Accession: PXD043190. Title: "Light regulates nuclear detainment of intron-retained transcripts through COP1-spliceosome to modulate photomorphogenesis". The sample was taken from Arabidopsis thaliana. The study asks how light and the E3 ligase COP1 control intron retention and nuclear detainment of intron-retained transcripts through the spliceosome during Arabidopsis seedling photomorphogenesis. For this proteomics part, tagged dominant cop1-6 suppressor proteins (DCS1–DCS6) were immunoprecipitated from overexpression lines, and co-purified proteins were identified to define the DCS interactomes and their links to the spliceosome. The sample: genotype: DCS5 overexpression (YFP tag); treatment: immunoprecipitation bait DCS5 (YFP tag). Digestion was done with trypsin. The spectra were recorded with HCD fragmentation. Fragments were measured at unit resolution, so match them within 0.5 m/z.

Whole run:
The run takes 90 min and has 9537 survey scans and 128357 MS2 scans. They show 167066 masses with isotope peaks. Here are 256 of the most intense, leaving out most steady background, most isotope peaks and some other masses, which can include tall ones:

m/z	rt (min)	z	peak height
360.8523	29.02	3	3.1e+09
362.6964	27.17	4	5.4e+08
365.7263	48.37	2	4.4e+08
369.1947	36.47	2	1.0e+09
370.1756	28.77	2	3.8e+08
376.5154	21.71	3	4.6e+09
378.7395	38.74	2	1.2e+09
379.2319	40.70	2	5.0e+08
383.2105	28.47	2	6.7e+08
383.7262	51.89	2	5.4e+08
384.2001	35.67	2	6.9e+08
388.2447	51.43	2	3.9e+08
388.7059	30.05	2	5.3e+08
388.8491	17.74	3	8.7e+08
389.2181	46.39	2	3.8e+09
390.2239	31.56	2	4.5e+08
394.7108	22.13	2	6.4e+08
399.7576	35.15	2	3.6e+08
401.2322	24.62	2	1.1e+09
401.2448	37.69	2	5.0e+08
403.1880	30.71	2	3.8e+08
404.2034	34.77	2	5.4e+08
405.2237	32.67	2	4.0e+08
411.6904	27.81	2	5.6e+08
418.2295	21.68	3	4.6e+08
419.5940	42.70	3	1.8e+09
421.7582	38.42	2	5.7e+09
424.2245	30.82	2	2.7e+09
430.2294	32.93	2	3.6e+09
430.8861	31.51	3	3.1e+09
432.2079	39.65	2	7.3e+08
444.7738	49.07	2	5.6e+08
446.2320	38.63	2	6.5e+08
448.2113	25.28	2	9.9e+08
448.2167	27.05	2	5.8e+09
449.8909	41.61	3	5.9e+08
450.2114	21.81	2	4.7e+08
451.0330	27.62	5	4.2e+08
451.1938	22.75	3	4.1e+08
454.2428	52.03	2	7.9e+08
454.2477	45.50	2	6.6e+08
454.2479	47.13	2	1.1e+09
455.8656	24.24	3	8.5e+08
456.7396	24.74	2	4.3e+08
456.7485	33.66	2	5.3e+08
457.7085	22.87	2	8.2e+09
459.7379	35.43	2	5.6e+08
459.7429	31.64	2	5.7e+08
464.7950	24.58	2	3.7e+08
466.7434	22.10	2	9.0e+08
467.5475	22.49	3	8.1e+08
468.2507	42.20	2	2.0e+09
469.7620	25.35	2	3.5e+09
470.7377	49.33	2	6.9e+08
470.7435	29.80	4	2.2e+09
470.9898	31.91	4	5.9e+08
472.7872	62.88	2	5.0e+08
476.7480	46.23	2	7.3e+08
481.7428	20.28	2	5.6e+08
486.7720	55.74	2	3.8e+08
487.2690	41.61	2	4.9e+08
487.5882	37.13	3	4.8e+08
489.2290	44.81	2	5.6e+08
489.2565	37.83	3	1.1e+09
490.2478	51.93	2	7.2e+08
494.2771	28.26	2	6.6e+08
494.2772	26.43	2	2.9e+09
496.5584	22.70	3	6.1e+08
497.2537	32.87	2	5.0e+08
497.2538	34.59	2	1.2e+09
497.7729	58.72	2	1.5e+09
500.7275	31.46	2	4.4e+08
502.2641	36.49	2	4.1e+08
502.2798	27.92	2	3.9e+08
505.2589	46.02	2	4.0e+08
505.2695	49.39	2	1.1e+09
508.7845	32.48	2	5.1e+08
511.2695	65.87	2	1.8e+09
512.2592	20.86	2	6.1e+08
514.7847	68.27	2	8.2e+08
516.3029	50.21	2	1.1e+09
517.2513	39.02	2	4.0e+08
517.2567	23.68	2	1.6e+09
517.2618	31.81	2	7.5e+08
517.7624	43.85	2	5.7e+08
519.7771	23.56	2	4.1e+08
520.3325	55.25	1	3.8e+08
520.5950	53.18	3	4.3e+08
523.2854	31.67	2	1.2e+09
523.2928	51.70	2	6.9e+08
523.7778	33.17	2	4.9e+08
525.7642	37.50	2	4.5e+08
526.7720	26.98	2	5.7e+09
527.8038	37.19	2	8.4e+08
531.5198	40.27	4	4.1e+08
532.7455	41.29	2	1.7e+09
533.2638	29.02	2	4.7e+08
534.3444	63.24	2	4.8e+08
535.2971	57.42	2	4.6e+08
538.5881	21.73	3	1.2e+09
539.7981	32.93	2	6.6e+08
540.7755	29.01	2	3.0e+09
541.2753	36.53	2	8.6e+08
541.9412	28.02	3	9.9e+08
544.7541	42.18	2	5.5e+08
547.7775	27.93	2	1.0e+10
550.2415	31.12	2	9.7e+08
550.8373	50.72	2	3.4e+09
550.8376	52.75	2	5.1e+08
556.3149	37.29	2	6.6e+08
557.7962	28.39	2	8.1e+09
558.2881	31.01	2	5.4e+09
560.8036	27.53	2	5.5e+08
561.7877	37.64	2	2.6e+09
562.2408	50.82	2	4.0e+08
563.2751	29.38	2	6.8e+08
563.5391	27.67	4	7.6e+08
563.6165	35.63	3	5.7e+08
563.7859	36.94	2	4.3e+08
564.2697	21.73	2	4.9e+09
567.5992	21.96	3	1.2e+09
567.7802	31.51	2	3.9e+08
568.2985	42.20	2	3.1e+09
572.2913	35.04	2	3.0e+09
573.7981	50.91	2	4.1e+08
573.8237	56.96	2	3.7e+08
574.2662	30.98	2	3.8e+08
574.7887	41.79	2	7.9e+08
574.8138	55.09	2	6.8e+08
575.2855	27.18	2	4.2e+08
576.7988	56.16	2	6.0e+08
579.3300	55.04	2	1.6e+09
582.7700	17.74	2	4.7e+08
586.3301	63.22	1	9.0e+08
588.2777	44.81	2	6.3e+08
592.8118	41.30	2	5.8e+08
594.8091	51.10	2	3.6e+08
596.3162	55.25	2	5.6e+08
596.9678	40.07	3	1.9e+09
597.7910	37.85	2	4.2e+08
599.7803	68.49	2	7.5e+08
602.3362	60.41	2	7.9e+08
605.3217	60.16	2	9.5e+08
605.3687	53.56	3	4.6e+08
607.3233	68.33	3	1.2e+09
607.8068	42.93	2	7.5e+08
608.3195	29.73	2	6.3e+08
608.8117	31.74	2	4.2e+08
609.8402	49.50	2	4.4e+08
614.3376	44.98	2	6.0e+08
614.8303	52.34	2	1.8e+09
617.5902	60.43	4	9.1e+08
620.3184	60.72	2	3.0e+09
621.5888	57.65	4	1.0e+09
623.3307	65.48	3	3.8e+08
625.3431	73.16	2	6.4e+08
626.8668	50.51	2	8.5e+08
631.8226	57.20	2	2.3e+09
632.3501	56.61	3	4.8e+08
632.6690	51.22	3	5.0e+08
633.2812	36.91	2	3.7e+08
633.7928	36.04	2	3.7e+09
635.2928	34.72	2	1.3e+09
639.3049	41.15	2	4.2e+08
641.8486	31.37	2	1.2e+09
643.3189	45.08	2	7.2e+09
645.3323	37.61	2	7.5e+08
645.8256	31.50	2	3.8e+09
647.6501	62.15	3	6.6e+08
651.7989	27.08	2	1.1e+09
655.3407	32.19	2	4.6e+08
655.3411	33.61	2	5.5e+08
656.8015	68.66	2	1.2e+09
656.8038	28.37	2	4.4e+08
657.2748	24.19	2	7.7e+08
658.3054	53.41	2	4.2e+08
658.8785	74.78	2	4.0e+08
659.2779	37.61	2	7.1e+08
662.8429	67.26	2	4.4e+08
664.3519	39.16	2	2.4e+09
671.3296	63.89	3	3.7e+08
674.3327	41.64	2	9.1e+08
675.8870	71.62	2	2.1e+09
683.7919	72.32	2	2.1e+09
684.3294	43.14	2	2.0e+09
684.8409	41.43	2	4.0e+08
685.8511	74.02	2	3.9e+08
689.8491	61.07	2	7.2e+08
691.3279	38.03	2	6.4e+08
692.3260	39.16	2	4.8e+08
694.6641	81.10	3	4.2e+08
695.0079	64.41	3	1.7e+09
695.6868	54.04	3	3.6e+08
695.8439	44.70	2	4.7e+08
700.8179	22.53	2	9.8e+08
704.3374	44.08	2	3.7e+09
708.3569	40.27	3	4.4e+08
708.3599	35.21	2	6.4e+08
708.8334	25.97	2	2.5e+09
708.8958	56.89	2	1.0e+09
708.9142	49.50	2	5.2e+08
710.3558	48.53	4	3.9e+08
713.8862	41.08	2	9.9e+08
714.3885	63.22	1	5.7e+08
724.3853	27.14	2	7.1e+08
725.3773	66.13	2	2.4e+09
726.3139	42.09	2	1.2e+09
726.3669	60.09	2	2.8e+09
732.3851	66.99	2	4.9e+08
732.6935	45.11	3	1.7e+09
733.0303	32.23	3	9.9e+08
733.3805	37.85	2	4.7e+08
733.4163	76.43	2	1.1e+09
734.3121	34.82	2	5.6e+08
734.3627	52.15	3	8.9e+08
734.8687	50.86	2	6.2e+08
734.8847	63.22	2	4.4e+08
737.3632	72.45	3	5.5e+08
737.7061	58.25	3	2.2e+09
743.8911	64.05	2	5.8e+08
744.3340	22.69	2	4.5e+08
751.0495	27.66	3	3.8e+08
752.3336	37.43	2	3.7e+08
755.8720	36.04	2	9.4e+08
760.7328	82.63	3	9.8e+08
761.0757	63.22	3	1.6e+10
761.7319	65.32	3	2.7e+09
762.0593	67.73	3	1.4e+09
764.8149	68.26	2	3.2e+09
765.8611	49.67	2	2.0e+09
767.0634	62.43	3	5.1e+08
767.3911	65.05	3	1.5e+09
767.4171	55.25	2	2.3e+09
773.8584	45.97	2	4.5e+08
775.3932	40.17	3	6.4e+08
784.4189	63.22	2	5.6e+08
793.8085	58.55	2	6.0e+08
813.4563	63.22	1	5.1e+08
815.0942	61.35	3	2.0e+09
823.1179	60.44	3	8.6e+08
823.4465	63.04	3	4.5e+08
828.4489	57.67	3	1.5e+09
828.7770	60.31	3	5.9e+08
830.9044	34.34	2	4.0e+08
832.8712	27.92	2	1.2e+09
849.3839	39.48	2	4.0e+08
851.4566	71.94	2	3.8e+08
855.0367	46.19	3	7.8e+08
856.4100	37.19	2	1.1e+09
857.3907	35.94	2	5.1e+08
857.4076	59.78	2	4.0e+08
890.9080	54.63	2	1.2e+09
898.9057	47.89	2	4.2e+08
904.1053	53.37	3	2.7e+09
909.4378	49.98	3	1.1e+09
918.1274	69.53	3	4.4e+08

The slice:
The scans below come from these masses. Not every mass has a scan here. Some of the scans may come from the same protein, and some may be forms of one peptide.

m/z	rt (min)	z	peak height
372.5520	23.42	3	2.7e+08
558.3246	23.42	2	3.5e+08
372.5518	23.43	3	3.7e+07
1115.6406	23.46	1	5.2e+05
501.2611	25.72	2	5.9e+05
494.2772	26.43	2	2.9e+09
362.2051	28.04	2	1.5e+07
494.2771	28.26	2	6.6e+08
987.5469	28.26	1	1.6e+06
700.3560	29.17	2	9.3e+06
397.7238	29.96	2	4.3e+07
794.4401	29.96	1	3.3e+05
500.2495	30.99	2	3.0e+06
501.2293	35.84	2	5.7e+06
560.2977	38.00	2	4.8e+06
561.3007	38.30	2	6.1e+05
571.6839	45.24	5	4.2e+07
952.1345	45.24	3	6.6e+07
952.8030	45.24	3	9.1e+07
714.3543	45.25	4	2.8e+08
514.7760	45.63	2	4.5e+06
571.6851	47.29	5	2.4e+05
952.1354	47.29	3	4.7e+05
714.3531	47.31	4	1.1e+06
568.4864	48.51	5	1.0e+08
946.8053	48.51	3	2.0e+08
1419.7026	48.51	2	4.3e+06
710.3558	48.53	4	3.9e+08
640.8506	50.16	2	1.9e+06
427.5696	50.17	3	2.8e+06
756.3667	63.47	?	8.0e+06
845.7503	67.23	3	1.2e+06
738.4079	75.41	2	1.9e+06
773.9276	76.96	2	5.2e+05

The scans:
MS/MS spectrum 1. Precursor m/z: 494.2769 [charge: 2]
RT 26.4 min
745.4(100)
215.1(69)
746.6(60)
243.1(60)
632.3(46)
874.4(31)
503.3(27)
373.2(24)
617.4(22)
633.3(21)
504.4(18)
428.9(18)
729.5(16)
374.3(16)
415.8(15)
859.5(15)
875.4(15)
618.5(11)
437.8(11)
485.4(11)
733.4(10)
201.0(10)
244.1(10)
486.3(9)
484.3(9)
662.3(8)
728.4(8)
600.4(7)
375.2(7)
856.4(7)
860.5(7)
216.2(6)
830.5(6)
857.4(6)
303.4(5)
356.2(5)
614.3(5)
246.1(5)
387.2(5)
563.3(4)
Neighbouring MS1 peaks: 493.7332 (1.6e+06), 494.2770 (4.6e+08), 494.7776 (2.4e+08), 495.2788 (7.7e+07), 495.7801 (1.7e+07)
Top hit: LELEEARK - tentative, 50%; else IELEEARK - tentative, 50%
The sequence fits with Ile and with Leu.
Marked peaks, assuming the first:
ion	m/z
a2	215.1
b2	243.1
y2	303.4
y6 2+	373.2
y3	374.3
y7-H2O 2+	428.9
y7 2+	437.8
parent-H2O 2+	485.4
y4	503.3
y5	632.3
y5 13C	633.3
y6-NH3	728.4
y6	745.4
y6 13C	746.6
y7-H2O	856.4
y7	874.4
y7 13C	875.4

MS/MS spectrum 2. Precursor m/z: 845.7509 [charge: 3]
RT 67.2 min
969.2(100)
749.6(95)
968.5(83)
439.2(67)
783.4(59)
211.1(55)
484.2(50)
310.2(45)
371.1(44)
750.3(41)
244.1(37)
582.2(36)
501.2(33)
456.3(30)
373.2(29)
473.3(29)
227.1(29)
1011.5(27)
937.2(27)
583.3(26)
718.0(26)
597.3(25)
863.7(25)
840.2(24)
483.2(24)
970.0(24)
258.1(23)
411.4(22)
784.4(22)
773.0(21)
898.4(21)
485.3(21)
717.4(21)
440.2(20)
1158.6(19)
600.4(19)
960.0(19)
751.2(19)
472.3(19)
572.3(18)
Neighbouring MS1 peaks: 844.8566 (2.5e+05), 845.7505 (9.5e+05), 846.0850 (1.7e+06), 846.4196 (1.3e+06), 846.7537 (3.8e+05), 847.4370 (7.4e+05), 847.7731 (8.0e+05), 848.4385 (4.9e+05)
Top hit: QDSGLVPIVEPEIM[Oxidation]LDGEHGIDR - good, 90%
Marked peaks:
ion	m/z
b2-NH3	227.1
b2	244.1
b4-NH3	371.1
a5	473.3
b5-H2O	483.2
b5-NH3	484.2
b5-NH3 13C	485.3
b5	501.2
a6	572.3
b6-H2O	582.2
y5	597.3
b6	600.4
y13 2+	749.6
y7	783.4
y7 13C	784.4
y15 2+	863.7
y8	898.4
y17 2+	968.5
y9	1011.5
y10	1158.6

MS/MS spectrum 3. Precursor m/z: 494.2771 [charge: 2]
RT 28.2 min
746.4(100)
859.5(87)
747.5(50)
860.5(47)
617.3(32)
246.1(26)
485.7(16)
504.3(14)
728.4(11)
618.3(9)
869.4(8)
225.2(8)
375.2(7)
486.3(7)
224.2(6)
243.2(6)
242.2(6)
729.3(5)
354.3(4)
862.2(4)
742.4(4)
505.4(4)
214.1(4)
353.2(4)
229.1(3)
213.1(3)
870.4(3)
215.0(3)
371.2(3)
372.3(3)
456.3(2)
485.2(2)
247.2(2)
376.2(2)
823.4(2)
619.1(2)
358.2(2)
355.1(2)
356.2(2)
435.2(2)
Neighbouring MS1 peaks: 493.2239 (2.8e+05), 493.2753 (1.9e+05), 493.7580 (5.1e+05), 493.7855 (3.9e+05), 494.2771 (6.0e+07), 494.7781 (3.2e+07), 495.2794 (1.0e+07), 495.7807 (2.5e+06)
Top hit: KLELEEAR - firm, 99%
Marked peaks:
ion	m/z
a2	214.1
b2-H2O	224.2
b2-NH3	225.2
y2-NH3	229.1
b2	242.2
y2	246.1
b3-H2O	353.2
b3-NH3	354.3
b3	371.2
y3	375.2
y3 13C	376.2
a4	456.3
y4-H2O	486.3
y4	504.3
y4 13C	505.4
y5	617.3
y5 13C	618.3
y6-H2O	728.4
b6	742.4
y6	746.4
y6 13C	747.5
y7	859.5
y7 13C	860.5

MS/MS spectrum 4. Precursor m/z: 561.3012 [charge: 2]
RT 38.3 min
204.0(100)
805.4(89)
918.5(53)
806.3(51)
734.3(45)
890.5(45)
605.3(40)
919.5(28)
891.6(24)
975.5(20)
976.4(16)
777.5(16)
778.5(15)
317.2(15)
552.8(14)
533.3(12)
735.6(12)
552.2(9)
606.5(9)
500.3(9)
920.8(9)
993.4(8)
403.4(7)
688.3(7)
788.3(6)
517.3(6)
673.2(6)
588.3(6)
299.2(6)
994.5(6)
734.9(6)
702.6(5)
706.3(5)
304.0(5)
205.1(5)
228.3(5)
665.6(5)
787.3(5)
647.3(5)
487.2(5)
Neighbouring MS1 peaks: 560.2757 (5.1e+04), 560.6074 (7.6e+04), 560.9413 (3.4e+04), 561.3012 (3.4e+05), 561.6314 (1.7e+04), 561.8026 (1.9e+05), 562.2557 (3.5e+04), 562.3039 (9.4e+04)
Top hit: RFSVDEAIGK - firm, 99%
Marked peaks:
ion	m/z
y2	204.0
y3-H2O	299.2
y3	317.2
b7 2+	403.4
y5-NH3	500.3
y5	517.3
parent-H2O 2+	552.2
b5-NH3	588.3
b5	605.3
b5 13C	606.5
a6	706.3
b6	734.3
b7-H2O	787.3
b7-NH3	788.3
b7	805.4
b7 13C	806.3
b8	918.5
b8 13C	919.5
b9	975.5

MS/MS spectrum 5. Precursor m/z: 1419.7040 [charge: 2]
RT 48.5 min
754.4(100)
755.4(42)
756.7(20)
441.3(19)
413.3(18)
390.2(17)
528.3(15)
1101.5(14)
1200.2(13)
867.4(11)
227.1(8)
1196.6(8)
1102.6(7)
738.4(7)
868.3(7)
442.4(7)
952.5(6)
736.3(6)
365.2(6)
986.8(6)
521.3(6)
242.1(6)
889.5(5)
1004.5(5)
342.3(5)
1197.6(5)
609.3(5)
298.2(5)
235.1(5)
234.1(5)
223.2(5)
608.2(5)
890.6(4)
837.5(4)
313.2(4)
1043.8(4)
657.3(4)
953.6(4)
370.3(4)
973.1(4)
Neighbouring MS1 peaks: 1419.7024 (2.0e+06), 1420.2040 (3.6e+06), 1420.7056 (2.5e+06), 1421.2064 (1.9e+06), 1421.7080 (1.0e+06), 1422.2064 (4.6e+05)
Top hit: KAGLAPAEVDEDGKEINPHIPEYMSK - firm, 99%
Marked peaks:
ion	m/z
y2	234.1
a4	342.3
y3	365.2
b4	370.3
a5	413.3
b5	441.3
b5 13C	442.4
b6-NH3	521.3
y4	528.3
b7	609.3
y5	657.3
y6-H2O	736.3
b8	738.4
y6	754.4
y6 13C	755.4
b9	837.5
y7	867.4
y7 13C	868.3
b10	952.5
b10 13C	953.6
y8	1004.5
y9	1101.5
y9 13C	1102.6
b12	1196.6

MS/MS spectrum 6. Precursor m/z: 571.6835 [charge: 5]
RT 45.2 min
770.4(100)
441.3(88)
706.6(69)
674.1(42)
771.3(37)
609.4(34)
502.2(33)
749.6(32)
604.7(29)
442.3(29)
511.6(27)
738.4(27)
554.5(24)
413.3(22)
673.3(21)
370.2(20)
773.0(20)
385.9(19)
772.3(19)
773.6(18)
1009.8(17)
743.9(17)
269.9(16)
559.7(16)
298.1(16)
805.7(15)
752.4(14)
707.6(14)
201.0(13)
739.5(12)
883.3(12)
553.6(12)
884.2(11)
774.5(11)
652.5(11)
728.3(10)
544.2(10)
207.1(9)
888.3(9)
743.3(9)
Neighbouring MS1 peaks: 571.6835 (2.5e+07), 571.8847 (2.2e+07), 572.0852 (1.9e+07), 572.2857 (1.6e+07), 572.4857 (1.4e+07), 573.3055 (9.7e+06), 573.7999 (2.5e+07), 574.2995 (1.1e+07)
Relative to scan 5, this peptide measures about 15.99 Da heavier. Recurring here: that scan's b5, b7 and b8. Moved by the same mass: that scan's y4 to 544.2, y5 to 673.3, y6 to 770.4, y7 to 883.3.
Top hit: KAGLAPAEVDEDGKEINPHIPEYM[Oxidation]SK - good, 90%
Marked peaks:
ion	m/z
b6 2+	269.9
b4 or b8 2+	370.2
y6 2+	385.9
b5	441.3
b5 13C	442.3
y4	544.2
b7	609.4
y5	673.3
y18 3+	706.6
b8	738.4
b8 13C	739.5
y19 3+	749.6
y6-H2O	752.4
y6	770.4
y6 13C	771.3
y21 3+	805.7
y7	883.3
y17 2+	1009.8

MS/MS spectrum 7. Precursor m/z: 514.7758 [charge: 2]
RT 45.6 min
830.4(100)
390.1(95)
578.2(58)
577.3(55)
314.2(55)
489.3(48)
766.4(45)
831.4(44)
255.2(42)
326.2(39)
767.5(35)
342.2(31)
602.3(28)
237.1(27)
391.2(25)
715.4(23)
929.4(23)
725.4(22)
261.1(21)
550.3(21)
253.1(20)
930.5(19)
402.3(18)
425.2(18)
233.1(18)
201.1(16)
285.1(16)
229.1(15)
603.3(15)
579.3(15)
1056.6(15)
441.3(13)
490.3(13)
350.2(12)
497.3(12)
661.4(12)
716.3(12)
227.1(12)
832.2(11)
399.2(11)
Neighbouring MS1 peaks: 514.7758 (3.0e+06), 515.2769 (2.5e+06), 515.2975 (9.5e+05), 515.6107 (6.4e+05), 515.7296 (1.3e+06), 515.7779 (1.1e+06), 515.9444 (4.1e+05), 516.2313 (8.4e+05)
Top hit: no reliable match

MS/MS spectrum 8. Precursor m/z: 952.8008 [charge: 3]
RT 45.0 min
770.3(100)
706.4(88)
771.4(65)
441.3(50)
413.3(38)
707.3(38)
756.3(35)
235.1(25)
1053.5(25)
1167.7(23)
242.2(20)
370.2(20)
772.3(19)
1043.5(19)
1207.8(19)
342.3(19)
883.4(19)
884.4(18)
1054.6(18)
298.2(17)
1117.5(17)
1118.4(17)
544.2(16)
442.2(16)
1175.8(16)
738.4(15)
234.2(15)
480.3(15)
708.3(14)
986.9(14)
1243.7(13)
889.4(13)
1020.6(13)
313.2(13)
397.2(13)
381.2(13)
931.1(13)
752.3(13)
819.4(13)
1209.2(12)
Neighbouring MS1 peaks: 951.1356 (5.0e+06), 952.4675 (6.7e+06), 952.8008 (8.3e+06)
Top hit: KAGLAPAEVDEDGKEIN[Deamidated]PHIPEYM[Oxidation]SK isolated at M+1 - fair, 65%; else KAGLAPAEVDEDGKEINPHIPEYM[Oxidation]SK isolated at M+2 - speculative, 20%
Either deamidation, or the instrument picked a heavier isotope.
Marked peaks, assuming the first:
ion	m/z
y2	234.2
b4	370.2
y3	381.2
a5	413.3
b5	441.3
b5 13C	442.2
y4	544.2
b8	738.4
y6-H2O	752.3
b15 2+	756.3
y6	770.3
y6 13C	771.4
b9-H2O	819.4
y7	883.4
b19 2+	986.9
y8	1020.6
b20 2+	1043.5
y9	1117.5
y22 2+	1243.7

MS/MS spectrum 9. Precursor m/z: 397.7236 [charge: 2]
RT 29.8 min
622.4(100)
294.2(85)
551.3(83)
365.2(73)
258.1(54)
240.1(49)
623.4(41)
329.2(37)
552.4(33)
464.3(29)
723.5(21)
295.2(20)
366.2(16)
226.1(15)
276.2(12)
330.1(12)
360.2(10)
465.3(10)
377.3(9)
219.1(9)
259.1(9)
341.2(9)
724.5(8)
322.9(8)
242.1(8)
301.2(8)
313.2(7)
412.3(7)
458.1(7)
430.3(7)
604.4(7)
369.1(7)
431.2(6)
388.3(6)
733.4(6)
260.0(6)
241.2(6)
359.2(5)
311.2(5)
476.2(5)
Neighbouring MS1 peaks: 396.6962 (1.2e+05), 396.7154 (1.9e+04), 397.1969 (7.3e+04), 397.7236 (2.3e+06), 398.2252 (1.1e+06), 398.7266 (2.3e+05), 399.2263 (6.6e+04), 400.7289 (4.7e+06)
Top hit: ATASVAFK - firm, 99%
Marked peaks:
ion	m/z
b3-H2O	226.1
y2-H2O or y5 2+	276.2
y2	294.2
b4-H2O	313.2
y3	365.2
y3 13C	366.2
b5-H2O	412.3
b5	430.3
y4	464.3
y4 13C	465.3
y5	551.3
y5 13C	552.4
y6-H2O	604.4
y6	622.4
y6 13C	623.4
y7	723.5
y7 13C	724.5

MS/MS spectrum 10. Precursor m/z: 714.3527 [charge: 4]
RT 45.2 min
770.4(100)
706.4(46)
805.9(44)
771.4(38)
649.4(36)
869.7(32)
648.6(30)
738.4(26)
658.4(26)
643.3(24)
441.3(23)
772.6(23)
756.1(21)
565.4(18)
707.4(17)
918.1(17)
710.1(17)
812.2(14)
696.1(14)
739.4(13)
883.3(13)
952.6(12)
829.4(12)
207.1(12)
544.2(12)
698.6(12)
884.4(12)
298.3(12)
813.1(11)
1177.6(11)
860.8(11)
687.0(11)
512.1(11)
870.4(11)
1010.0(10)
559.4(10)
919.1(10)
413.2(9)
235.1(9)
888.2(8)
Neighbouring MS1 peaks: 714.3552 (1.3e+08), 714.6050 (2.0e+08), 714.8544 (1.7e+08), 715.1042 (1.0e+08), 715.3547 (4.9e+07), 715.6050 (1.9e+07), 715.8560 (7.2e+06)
Same neutral mass as scan 6, in a different charge state and at about the same time. The peaks in common include scan 6's b5, b8, y4, y6, y7 and y18 3+.
Top hit: KAGLAPAEVDEDGKEINPHIPEYM[Oxidation]SK - good, 90%
Marked peaks:
ion	m/z
b5	441.3
y4	544.2
y9 2+	559.4
y18 3+	706.4
parent-H2O 4+	710.1
b8	738.4
b8 13C	739.4
b15 2+	756.1
y6	770.4
y6 13C	771.4
b17 2+	869.7
y7	883.3
b18 2+	918.1
b10	952.6

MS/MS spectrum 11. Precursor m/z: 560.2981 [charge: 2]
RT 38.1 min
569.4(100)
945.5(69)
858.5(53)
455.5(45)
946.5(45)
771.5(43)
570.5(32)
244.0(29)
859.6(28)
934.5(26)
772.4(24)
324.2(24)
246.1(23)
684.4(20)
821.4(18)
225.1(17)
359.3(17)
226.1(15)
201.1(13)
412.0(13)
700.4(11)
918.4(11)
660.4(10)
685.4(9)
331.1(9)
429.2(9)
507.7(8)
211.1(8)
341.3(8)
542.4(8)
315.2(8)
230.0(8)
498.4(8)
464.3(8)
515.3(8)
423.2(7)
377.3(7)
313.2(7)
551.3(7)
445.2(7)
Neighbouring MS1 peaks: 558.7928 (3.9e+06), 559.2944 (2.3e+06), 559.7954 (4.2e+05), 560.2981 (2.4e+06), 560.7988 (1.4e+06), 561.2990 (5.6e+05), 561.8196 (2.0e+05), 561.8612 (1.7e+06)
Top hit: SSSSSDPLLVK - firm, 99%
Marked peaks:
ion	m/z
b3-H2O	244.0
y2	246.1
b4-H2O	331.1
y3-H2O	341.3
y3	359.3
y7-H2O 2+	377.3
y9-H2O 2+	464.3
y5	569.4
y5 13C	570.5
y6	684.4
y6 13C	685.4
y7	771.5
y7 13C	772.4
y8	858.5
y8 13C	859.6
y9	945.5
y9 13C	946.5

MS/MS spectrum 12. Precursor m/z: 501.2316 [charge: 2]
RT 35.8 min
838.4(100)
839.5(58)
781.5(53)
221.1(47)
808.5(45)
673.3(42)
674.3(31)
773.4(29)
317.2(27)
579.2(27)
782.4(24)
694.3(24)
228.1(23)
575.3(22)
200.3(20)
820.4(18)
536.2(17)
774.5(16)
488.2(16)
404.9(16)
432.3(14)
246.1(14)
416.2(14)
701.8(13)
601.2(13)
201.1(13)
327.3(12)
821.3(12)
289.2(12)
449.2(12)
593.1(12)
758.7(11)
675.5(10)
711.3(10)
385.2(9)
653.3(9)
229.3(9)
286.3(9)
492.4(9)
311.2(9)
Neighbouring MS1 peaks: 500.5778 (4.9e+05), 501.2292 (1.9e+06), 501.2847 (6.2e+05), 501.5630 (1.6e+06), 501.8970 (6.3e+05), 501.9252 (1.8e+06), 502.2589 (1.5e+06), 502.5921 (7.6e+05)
Top hit: YGSDFDAVK - firm, 99%
Marked peaks:
ion	m/z
b2	221.1
y2-H2O	228.1
y2	246.1
y3	317.2
y4	432.3
parent-H2O 2+	492.4
y5	579.2
y6	694.3
y7	781.5
y7 13C	782.4
y8-H2O	820.4
y8-H2O 13C	821.3
y8	838.4
y8 13C	839.5

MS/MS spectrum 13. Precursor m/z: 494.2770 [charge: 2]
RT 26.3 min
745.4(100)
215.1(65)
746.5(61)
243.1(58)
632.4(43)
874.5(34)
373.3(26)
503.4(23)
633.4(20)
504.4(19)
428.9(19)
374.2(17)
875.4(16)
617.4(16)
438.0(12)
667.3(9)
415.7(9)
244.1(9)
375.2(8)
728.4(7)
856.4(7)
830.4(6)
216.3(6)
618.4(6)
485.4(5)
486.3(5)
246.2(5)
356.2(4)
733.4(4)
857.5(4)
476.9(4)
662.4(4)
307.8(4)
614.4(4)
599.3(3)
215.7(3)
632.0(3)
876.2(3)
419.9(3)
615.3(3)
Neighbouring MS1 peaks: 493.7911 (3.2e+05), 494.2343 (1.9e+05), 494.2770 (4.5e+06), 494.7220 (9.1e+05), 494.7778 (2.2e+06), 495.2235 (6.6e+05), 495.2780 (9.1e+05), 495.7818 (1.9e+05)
Top hit: LELEEARK - tentative, 50%; else IELEEARK - tentative, 50%
The sequence fits with Ile and with Leu.
Marked peaks, assuming the first:
ion	m/z
a2	215.1
b2	243.1
y6 2+	373.3
y3	374.2
y7-H2O 2+	428.9
y7 2+	438.0
y4	503.4
y5	632.4
y5 13C	633.4
b6-H2O	667.3
y6-NH3	728.4
y6	745.4
y6 13C	746.5
y7-H2O	856.4
y7	874.5
y7 13C	875.4

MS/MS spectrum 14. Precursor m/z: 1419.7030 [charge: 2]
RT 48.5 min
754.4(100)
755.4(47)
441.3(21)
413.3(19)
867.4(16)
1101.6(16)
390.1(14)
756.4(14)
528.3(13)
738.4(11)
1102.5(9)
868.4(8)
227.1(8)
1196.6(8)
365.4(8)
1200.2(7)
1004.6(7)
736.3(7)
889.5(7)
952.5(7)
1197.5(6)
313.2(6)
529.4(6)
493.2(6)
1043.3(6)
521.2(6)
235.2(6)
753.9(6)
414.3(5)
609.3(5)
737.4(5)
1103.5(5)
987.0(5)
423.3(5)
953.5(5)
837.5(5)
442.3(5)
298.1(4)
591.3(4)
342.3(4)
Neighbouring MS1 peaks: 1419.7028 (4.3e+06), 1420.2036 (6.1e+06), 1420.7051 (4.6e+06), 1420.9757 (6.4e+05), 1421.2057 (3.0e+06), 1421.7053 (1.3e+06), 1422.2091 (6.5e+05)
The same precursor as scan 5 and at about the same time. Shared peaks include scan 5's b10, b12, y3, y4, y6, y7, y8 and y9.
Top hit: KAGLAPAEVDEDGKEINPHIPEYMSK - firm, 99%
Marked peaks:
ion	m/z
a4	342.3
y3	365.4
a5	413.3
b5-H2O	423.3
b5	441.3
b5 13C	442.3
y4	528.3
b7-H2O	591.3
b7	609.3
y6-H2O	736.3
b8	738.4
y6	754.4
y6 13C	755.4
b9	837.5
y7	867.4
y7 13C	868.4
b10	952.5
b10 13C	953.5
y8	1004.6
y9	1101.6
y9 13C	1102.5
b12	1196.6

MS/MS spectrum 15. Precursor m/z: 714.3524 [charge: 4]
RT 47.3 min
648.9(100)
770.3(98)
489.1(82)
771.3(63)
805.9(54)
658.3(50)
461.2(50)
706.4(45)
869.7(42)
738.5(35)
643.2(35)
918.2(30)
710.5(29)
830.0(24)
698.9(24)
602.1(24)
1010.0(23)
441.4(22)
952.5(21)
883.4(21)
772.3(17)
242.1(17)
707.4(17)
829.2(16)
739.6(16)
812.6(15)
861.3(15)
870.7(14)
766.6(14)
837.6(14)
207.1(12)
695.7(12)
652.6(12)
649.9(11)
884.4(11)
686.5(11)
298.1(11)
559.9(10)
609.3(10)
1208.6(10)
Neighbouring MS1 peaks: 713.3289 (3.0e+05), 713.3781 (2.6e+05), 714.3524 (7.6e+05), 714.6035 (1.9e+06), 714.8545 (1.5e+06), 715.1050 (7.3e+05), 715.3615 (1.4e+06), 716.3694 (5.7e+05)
Same neutral mass as scan 6, at another charge, but 2 min later. Recurring here: scan 6's b5, b7, b8, y6, y7 and y18 3+.
Top hit: KAGLAPAEVDEDGKEINPHIPEYM[Oxidation]SK - firm, 99%
Marked peaks:
ion	m/z
b5	441.4
b14 3+	461.2
b7	609.3
b19 3+	658.3
y18 3+	706.4
b8	738.5
b8 13C	739.6
y6	770.3
y6 13C	771.3
b16 2+	812.6
y22 3+	829.2
y14 2+	830.0
b9	837.6
b17 2+	869.7
y7	883.4
y7 13C	884.4
b18 2+	918.2
b10	952.5

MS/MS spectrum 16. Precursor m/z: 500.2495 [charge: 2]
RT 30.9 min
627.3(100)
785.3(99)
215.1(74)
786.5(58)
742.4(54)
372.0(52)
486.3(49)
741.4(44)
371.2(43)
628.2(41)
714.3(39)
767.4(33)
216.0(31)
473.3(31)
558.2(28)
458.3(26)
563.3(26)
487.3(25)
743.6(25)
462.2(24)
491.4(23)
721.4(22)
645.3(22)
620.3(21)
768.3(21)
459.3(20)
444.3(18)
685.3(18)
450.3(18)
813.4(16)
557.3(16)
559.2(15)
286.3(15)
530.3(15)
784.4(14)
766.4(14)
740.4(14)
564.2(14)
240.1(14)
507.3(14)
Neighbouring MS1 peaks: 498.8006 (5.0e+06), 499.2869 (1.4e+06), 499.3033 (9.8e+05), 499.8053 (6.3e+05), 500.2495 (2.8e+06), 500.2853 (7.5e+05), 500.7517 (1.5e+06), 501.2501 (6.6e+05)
Top hit: TIASPGHGIM[Oxidation] - firm, 98%
Marked peaks:
ion	m/z
b2	215.1
y4	473.3
parent-H2O 2+	491.4
y5	530.3
y6	627.3
y6 13C	628.2
y7	714.3
b8	721.4
y8	785.3
y8 13C	786.5

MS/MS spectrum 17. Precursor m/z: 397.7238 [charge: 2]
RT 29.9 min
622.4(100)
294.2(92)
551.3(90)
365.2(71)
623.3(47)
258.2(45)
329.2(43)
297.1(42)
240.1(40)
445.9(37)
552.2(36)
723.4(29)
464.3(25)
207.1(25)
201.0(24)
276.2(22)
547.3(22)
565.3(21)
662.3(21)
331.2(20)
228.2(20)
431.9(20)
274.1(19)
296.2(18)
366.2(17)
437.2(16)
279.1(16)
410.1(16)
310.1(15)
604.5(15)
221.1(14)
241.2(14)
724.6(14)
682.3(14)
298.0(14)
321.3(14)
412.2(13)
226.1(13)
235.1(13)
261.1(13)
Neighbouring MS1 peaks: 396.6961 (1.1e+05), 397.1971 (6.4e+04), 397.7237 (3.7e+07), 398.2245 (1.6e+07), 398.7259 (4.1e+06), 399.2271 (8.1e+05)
The same precursor as scan 9 and at about the same time. Recurring here: that scan's y2, y3, y4, y5, y6 and y7.
Top hit: ATASVAFK - firm, 99%
Marked peaks:
ion	m/z
b3-H2O	226.1
y2-H2O or y5 2+	276.2
y2	294.2
b4	331.2
y3	365.2
y3 13C	366.2
b5-H2O	412.2
y4	464.3
y5	551.3
y5 13C	552.2
y6	622.4
y6 13C	623.3
y7	723.4
y7 13C	724.6

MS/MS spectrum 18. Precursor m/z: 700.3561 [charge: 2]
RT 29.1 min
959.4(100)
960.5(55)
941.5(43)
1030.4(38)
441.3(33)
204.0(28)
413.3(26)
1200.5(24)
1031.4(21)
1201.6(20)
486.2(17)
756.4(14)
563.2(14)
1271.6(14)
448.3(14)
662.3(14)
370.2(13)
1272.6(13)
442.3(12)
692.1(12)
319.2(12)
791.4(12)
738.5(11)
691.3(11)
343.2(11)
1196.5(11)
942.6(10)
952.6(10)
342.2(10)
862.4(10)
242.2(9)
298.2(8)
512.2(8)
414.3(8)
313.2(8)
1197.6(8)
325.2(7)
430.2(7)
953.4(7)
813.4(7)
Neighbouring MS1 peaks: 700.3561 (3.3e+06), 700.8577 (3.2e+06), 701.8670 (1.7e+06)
Compared with scan 14, the neutral mass is about 1438.69 Da lighter. Shared peaks include scan 14's b5, b8, b10 and b12.
Top hit: KAGLAPAEVDEDGK - firm, 99%
Marked peaks:
ion	m/z
y2	204.0
y3	319.2
a4	342.2
b4	370.2
a5	413.3
y4-H2O	430.2
b5	441.3
b5 13C	442.3
y4	448.3
y5	563.2
y6	662.3
parent-H2O 2+	691.3
b8	738.5
y7	791.4
y8	862.4
b10	952.6
b10 13C	953.4
y9	959.4
y9 13C	960.5
y10	1030.4
y10 13C	1031.4
b12	1196.5
b12 13C	1197.6
y12	1200.5
y12 13C	1201.6
y13	1271.6
y13 13C	1272.6

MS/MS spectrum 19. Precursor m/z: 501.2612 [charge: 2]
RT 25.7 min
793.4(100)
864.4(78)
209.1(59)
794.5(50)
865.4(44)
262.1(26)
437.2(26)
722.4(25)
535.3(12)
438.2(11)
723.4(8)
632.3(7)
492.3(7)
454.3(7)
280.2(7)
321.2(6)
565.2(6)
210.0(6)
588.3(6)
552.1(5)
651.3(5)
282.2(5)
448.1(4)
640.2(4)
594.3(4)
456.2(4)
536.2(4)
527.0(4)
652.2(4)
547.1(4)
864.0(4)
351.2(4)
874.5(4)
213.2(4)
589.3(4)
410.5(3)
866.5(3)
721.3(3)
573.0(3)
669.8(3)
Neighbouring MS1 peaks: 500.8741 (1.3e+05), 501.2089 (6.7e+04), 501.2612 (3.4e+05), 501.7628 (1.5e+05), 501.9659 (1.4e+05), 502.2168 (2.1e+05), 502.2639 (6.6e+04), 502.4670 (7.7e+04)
Top hit: no confident match

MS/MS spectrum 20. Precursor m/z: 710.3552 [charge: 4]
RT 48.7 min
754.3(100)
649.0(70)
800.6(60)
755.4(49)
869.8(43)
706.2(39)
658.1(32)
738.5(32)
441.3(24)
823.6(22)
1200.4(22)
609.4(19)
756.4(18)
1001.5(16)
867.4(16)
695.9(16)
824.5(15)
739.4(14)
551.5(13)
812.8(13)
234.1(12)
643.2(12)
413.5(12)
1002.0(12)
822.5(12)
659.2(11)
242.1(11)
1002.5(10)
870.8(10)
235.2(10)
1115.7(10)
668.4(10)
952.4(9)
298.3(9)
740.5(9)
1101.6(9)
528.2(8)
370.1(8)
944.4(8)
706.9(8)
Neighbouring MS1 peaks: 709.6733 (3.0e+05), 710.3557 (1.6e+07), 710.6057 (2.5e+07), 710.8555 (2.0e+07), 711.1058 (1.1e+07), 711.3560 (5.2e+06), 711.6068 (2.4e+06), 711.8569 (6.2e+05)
Same neutral mass as scan 14, in a different charge state and at about the same time. The peaks in common include scan 14's b5, b7, b8, b10, y4, y6, y7 and y9.
Top hit: KAGLAPAEVDEDGKEINPHIPEYMSK - firm, 99%
Marked peaks:
ion	m/z
y2	234.1
b4	370.1
b5	441.3
y4	528.2
y9 2+	551.5
b7	609.4
b19 3+	658.1
b20 3+	695.9
parent-H2O 4+	706.2
b8	738.5
b8 13C	739.4
y6	754.3
y6 13C	755.4
b16 2+ or y14-H2O 2+	812.8
y7	867.4
b17 2+	869.8
y16 2+	944.4
b10	952.4
y17 2+	1001.5
y9	1101.6
y19 2+	1115.7

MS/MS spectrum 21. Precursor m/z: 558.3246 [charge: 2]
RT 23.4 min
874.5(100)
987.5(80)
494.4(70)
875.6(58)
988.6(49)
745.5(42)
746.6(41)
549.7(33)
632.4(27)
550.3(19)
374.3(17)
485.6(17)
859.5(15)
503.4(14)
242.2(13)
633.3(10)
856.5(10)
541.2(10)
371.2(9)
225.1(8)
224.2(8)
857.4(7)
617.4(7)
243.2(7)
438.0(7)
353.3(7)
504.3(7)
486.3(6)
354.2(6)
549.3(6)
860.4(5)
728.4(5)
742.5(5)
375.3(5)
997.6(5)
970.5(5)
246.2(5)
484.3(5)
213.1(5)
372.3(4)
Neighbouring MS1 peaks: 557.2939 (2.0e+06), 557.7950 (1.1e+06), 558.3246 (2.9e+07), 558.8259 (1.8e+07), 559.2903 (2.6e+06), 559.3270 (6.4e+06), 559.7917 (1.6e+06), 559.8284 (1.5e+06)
Against scan 3, the neutral mass is about 128.10 Da heavier. Shared peaks include scan 3's b2, b3 and b6. Moved by the same mass: scan 3's y2 to 374.3 (y3 here), y3 to 503.4 (y4 here), y4 to 632.4 (y5 here), y5 to 745.5 (y6 here), y6 to 874.5 (y7 here).
Top hit: KLELEEARK - firm, 99%
Marked peaks:
ion	m/z
b2-H2O	224.2
b2-NH3	225.1
b2	242.2
b3-H2O	353.3
b3	371.2
y3	374.3
y3 13C	375.3
y7 2+	438.0
b4	484.3
b8 2+ or y8-H2O 2+	485.6
y4-NH3	486.3
y8 2+	494.4
y4	503.4
parent-H2O 2+	549.7
parent-NH3 2+	550.3
y5	632.4
y5 13C	633.3
y6-NH3	728.4
b6	742.5
y6	745.5
y7-H2O	856.5
y7	874.5
y7 13C	875.6
y8-NH3	970.5
y8	987.5
y8 13C	988.6

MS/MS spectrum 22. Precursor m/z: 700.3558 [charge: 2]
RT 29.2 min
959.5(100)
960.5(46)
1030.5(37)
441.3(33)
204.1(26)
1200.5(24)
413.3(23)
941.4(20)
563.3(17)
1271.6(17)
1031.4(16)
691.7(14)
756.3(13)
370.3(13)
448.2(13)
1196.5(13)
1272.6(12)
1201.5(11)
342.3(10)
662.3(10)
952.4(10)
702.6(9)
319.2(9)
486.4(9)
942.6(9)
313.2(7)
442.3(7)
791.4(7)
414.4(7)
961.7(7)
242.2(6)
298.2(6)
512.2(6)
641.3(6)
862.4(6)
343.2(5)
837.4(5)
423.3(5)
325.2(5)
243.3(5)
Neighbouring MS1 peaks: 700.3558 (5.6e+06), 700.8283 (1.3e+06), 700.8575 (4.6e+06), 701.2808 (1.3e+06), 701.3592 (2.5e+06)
The same precursor as scan 18 and at about the same time. Shared peaks include that scan's y4, y6, y7, y8, y9, y10, y12 and y13.
Top hit: KAGLAPAEVDEDGK - firm, 99%
Marked peaks:
ion	m/z
y2	204.1
y3	319.2
a4	342.3
b4	370.3
a5	413.3
b5-H2O	423.3
b5	441.3
b5 13C	442.3
y4	448.2
y5 or y11-H2O 2+	563.3
y6	662.3
y7	791.4
b9	837.4
y8	862.4
y9-H2O	941.4
y9-H2O 13C	942.6
b10	952.4
y9	959.5
y9 13C	960.5
y10	1030.5
y10 13C	1031.4
b12	1196.5
y12	1200.5
y12 13C	1201.5
y13	1271.6
y13 13C	1272.6

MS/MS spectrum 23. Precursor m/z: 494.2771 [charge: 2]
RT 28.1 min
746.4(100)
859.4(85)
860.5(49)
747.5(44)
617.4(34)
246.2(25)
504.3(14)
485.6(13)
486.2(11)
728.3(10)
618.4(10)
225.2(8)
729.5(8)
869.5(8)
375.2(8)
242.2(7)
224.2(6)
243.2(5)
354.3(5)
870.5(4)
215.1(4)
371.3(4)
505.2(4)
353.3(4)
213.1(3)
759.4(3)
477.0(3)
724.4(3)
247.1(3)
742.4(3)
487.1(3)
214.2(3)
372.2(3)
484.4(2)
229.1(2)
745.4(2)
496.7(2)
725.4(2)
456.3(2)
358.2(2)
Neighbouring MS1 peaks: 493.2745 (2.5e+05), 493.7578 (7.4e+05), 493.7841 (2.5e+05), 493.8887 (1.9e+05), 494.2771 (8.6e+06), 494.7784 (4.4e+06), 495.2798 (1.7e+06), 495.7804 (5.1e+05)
The same precursor as scan 3 and at about the same time. The peaks in common include that scan's b3, b6, y2, y3, y4, y5, y6 and y7.
Top hit: KLELEEAR - firm, 99%
Marked peaks:
ion	m/z
b2-H2O	224.2
b2-NH3	225.2
y2-NH3	229.1
b2	242.2
y2	246.2
b3-H2O	353.3
b3-NH3	354.3
y3-NH3	358.2
b3	371.3
y3	375.2
a4	456.3
b4	484.4
parent-H2O 2+	485.6
y4	504.3
y4 13C	505.2
y5	617.4
y5 13C	618.4
b6-H2O	724.4
y6-H2O	728.3
b6	742.4
y6	746.4
y6 13C	747.5
y7	859.4
y7 13C	860.5

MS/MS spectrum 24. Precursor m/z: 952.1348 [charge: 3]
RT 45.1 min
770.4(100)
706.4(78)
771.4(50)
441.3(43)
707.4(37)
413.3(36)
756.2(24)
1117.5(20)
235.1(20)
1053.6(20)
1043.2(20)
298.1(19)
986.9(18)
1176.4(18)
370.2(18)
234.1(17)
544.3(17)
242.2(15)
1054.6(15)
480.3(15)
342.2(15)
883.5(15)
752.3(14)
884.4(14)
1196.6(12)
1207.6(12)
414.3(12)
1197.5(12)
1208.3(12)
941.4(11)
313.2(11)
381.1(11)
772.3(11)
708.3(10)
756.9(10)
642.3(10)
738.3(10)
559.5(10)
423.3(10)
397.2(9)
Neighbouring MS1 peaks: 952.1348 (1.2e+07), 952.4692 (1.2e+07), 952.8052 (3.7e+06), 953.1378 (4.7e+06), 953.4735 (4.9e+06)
The same neutral mass as scan 10, at another charge and at about the same time. Recurring here: scan 10's b5, b8, b15 2+, y4, y6, y7, y9 2+ and y18 3+.
Top hit: KAGLAPAEVDEDGKEINPHIPEYM[Oxidation]SK - good, 90%
Marked peaks:
ion	m/z
y2	234.1
a4	342.2
b4 or b8 2+	370.2
y3	381.1
a5	413.3
b5-H2O	423.3
b5	441.3
y4	544.3
y9 2+	559.5
y18 3+	706.4
b8	738.3
y6-H2O	752.3
b15 2+	756.2
y6	770.4
y6 13C	771.4
y7	883.5
b19 2+	986.9
b20 2+	1043.2
a11	1053.6
y9	1117.5
b12	1196.6
y21 2+	1207.6

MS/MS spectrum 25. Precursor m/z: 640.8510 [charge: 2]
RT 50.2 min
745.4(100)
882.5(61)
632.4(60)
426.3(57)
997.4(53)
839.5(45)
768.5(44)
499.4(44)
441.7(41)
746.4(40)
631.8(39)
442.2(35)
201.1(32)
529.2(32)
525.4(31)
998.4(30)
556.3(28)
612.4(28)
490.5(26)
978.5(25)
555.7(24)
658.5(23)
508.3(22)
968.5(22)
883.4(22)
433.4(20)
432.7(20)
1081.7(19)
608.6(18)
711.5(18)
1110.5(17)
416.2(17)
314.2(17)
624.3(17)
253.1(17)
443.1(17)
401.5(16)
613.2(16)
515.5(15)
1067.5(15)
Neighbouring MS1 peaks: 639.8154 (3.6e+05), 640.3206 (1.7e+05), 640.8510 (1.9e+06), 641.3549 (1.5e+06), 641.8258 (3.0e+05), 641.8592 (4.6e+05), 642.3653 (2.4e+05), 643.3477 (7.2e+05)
Top hit: GLLDHSELLQR - firm, 99%
Marked peaks:
ion	m/z
y3	416.2
y7-H2O 2+	432.7
y7 2+	441.7
y8 2+	499.4
a5	508.3
y4	529.2
y9 2+	555.7
y10 2+	612.4
parent-H2O 2+	631.8
y5	658.5
y6	745.4
y6 13C	746.4
y7	882.5
y7 13C	883.4
b9	978.5
y8	997.4
y8 13C	998.4
y9	1110.5

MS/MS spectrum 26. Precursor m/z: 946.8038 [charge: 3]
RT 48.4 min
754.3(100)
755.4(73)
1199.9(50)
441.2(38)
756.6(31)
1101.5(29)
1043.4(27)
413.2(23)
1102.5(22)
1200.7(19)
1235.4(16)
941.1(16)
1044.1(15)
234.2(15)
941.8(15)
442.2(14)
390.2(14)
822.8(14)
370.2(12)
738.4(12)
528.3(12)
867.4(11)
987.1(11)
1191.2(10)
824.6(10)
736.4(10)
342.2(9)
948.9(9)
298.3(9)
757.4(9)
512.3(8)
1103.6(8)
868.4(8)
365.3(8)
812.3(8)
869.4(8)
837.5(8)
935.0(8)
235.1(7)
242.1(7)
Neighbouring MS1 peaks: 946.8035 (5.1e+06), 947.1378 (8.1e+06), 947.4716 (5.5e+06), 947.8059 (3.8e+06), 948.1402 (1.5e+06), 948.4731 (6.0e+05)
The same neutral mass as scan 14, in a different charge state and at about the same time. Shared peaks include scan 14's b5, b8, b9, y3, y4, y6, y7 and y9.
Top hit: KAGLAPAEVDEDGKEINPHIPEYMSK - good, 90%
Marked peaks:
ion	m/z
y2	234.2
a4	342.2
y3	365.3
b4	370.2
a5	413.2
b5	441.2
b5 13C	442.2
y4	528.3
y6-H2O	736.4
b8	738.4
y6	754.3
b16 2+	812.3
b9	837.5
y7	867.4
y16-H2O 2+	935.0
parent-H2O 3+	941.1
b20 2+	1043.4
y9	1101.5
y9 13C	1102.5
y21 2+	1199.9
y22 2+	1235.4

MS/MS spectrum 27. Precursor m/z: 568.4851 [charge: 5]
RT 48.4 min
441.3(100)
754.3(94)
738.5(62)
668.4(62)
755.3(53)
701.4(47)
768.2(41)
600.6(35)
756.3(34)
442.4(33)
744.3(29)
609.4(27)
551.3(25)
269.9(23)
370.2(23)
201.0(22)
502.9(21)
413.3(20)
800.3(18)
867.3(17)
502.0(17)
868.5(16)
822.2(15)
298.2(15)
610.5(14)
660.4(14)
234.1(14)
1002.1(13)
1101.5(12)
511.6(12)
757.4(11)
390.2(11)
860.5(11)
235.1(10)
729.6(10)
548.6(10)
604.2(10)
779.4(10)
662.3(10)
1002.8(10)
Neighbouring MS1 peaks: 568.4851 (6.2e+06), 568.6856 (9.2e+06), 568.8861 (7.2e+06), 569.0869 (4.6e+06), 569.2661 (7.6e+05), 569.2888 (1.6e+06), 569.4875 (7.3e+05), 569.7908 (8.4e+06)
The same neutral mass as scan 26, at another charge and at about the same time. Recurring here: scan 26's b4, b5, b8, y2, y6, y7 and y9.
Top hit: KAGLAPAEVDEDGKEINPHIPEYMSK - firm, 99%
Marked peaks:
ion	m/z
y2	234.1
b6 2+	269.9
b4	370.2
a5	413.3
b5	441.3
b5 13C	442.4
y8 2+	502.9
y14 3+	548.6
y9 2+	551.3
b7	609.4
b7 13C	610.5
y17 3+	668.4
y18 3+	701.4
y12 2+	729.6
b8	738.5
y19 3+	744.3
y6	754.3
y6 13C	755.3
y20 3+	768.2
y21 3+	800.3
y14 2+	822.2
b17-H2O 2+	860.5
y7	867.3
y9	1101.5

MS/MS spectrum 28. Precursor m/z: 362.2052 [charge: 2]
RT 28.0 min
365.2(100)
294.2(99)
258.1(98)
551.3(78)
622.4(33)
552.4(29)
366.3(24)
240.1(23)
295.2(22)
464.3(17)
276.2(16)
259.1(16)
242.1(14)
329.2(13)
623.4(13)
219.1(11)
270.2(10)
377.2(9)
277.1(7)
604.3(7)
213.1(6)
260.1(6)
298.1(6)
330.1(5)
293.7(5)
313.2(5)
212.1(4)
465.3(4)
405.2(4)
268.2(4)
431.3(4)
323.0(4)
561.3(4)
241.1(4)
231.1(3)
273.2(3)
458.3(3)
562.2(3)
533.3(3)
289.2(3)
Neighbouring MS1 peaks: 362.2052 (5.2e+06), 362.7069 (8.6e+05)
Against scan 9, this peptide measures about 71.04 Da lighter. The peaks in common include scan 9's y2, y3, y4, y5 and y6.
Top hit: TASVAFK - firm, 99%
Marked peaks:
ion	m/z
b3-H2O	242.1
b3	260.1
y2-H2O or y5 2+	276.2
y2	294.2
y3	365.2
y3 13C	366.3
y4	464.3
y4 13C	465.3
y5-H2O	533.3
y5	551.3
y5 13C	552.4
y6-H2O	604.3
y6	622.4
y6 13C	623.4

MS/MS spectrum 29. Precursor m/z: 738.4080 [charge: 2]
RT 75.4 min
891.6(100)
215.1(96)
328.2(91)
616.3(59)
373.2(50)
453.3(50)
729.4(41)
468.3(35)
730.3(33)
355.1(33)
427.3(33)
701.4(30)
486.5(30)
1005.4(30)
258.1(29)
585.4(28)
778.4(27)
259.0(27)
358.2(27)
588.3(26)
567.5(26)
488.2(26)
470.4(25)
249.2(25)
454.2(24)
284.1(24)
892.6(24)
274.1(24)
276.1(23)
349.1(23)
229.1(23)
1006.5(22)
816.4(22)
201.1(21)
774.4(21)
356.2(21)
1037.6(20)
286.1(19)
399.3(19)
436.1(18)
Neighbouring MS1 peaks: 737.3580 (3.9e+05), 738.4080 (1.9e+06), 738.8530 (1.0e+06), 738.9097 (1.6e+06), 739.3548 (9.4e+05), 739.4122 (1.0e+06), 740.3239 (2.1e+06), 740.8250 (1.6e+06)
Top hit: TLLVSAPGLGQYISG - firm, 98%
Marked peaks:
ion	m/z
b2	215.1
y3-H2O	258.1
y3	276.1
b3	328.2
a4	399.3
b4	427.3
b6-H2O or y5	567.5
b6	585.4
parent-H2O 2+	729.4
y9	891.6
y9 13C	892.6
b11	1037.6

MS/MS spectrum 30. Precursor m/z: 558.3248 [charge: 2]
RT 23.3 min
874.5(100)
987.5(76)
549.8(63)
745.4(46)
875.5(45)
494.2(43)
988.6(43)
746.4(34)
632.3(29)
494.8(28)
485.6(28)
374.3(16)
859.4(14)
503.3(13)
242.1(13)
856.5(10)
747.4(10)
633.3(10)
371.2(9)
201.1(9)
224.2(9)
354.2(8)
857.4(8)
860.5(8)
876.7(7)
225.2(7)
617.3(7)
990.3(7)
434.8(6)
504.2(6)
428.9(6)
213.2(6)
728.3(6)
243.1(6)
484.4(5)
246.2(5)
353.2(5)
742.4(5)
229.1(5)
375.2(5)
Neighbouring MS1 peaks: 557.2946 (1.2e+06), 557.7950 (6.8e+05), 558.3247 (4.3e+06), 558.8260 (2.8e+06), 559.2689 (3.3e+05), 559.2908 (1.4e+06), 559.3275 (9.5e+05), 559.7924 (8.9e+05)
Same precursor as scan 21 and at about the same time. Recurring here: that scan's b6, y3, y4, y5, y6, y7, y8 and y8 2+.
Top hit: KLELEEARK - firm, 99%
Marked peaks:
ion	m/z
b2-H2O	224.2
b2	242.1
b3-H2O	353.2
b3-NH3	354.2
b3	371.2
y3	374.3
y3 13C	375.2
y7-H2O 2+	428.9
b4	484.4
y8 2+	494.2
y4	503.3
y5	632.3
y5 13C	633.3
y6-NH3	728.3
b6	742.4
y6	745.4
y7-H2O	856.5
y7	874.5
y7 13C	875.5
y8	987.5
y8 13C	988.6

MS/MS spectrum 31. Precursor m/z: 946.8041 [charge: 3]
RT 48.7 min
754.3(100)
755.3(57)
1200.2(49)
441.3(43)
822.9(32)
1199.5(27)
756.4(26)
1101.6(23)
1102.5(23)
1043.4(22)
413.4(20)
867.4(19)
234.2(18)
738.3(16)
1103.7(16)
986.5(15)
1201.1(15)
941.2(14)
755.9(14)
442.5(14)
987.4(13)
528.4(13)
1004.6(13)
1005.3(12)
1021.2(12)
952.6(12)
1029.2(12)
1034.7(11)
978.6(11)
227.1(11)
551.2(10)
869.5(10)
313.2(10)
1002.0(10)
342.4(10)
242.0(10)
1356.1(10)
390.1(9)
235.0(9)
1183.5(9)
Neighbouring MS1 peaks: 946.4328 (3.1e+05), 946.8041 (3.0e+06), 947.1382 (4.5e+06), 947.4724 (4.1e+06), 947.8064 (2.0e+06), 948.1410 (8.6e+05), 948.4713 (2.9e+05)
The same precursor as scan 26 and at about the same time. The peaks in common include scan 26's b5, b20 2+, y2, y4, y6, y7, y9 and y21 2+.
Top hit: KAGLAPAEVDEDGKEINPHIPEYMSK - good, 90%
Marked peaks:
ion	m/z
y2	234.2
b5	441.3
b5 13C	442.5
y4	528.4
y9 2+	551.2
y6	754.3
y6 13C	755.3
b15 2+	755.9
y7	867.4
b17 2+	869.5
parent-H2O 3+	941.2
b10	952.6
b19 2+ or y8-H2O	986.5
y8	1004.6
b20 2+	1043.4
y9	1101.6
y21 2+	1199.5
y25 2+	1356.1

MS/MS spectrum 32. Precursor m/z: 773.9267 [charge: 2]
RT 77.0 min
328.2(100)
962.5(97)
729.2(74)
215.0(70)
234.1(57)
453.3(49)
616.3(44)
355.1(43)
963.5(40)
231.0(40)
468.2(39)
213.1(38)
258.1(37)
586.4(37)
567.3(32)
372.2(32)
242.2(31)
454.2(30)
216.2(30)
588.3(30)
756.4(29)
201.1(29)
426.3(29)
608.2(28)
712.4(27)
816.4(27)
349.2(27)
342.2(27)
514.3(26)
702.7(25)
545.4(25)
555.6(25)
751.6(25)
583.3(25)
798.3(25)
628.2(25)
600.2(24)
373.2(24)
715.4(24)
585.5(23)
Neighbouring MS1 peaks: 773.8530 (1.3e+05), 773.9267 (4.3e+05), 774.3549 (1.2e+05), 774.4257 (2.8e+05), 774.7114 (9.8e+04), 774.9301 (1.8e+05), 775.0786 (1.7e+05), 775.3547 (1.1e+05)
Against scan 29, the neutral mass is about 71.04 Da heavier. Shared peaks include that scan's b2, b3 and b6. Shifted by that mass: scan 29's y9 to 962.5 (y10 here).
Top hit: TLLVSAPGLGQYISGA - good, 85%
Marked peaks:
ion	m/z
b2	215.0
y3	234.1
b3	328.2
b5	514.3
b6-H2O	567.3
b6	585.5
y10	962.5
y10 13C	963.5

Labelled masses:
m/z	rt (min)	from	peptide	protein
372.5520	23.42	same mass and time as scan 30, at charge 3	KLELEEARK	SMP2
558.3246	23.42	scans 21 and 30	KLELEEARK	SMP2
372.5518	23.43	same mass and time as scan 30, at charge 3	KLELEEARK	SMP2
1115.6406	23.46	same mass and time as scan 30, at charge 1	KLELEEARK	SMP2
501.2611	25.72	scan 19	unknown	-
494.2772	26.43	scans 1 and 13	LELEEARK (I or L uncertain)	SMP2 (or a close relative)
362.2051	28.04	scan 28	TASVAFK	SMP2 (or a close relative)
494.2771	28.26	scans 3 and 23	KLELEEAR	SMP2
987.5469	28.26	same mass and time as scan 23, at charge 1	KLELEEAR	SMP2
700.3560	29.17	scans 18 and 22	KAGLAPAEVDEDGK	SMP2 (or a close relative)
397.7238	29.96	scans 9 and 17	ATASVAFK	SMP2 (or a close relative)
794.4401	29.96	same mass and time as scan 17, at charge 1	ATASVAFK	SMP2 (or a close relative)
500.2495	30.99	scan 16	TIASPGHGIM[Oxidation]	FBA1
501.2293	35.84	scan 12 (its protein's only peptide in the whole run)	YGSDFDAVK	At5g38990 (rests on one peptide)
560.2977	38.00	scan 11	SSSSSDPLLVK	HEME1
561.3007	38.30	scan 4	RFSVDEAIGK	CRAL-TRIO domain-containing protein (Q9FML7)
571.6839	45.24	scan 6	KAGLAPAEVDEDGKEINPHIPEYM[Oxidation]SK	SMP2
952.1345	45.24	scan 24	KAGLAPAEVDEDGKEINPHIPEYM[Oxidation]SK	SMP2
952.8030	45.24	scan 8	KAGLAPAEVDEDGKEIN[Deamidated]PHIPEYM[Oxidation]SK isolated at M+1 (uncertain)	SMP2
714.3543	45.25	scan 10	KAGLAPAEVDEDGKEINPHIPEYM[Oxidation]SK	SMP2
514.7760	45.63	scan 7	unknown	-
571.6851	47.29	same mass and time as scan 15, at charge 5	KAGLAPAEVDEDGKEINPHIPEYM[Oxidation]SK	SMP2
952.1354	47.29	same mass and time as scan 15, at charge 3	KAGLAPAEVDEDGKEINPHIPEYM[Oxidation]SK	SMP2
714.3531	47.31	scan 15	KAGLAPAEVDEDGKEINPHIPEYM[Oxidation]SK	SMP2
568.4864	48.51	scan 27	KAGLAPAEVDEDGKEINPHIPEYMSK	SMP2
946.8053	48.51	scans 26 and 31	KAGLAPAEVDEDGKEINPHIPEYMSK	SMP2
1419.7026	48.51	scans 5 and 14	KAGLAPAEVDEDGKEINPHIPEYMSK	SMP2
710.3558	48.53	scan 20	KAGLAPAEVDEDGKEINPHIPEYMSK	SMP2
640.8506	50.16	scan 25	GLLDHSELLQR	DHQS
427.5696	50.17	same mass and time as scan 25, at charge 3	GLLDHSELLQR	DHQS
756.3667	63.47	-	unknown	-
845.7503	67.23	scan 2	QDSGLVPIVEPEIM[Oxidation]LDGEHGIDR	FBA1
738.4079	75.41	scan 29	TLLVSAPGLGQYISG	FBA1
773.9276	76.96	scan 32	TLLVSAPGLGQYISGA	FBA1

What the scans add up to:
- Scans 1, 3, 5, 6, 8, 9, 10, 13, 14, 15, 17, 18, 20, 21, 22, 23, 24, 26, 27, 28, 30 and 31: 7 peptides of Pre-mRNA-splicing factor SLU7-B (SMP2, O23174). These scans cover residues 2-9 and 17-50 of its 536 residues. 4 of the peptides could also come from a close relative.
- Scans 2, 16, 29 and 32: 4 peptides of Fructose-bisphosphate aldolase 1, chloroplastic (FBA1, Q9SJU4). These scans cover residues 62-71, 101-116 and 217-239 of its 399 residues.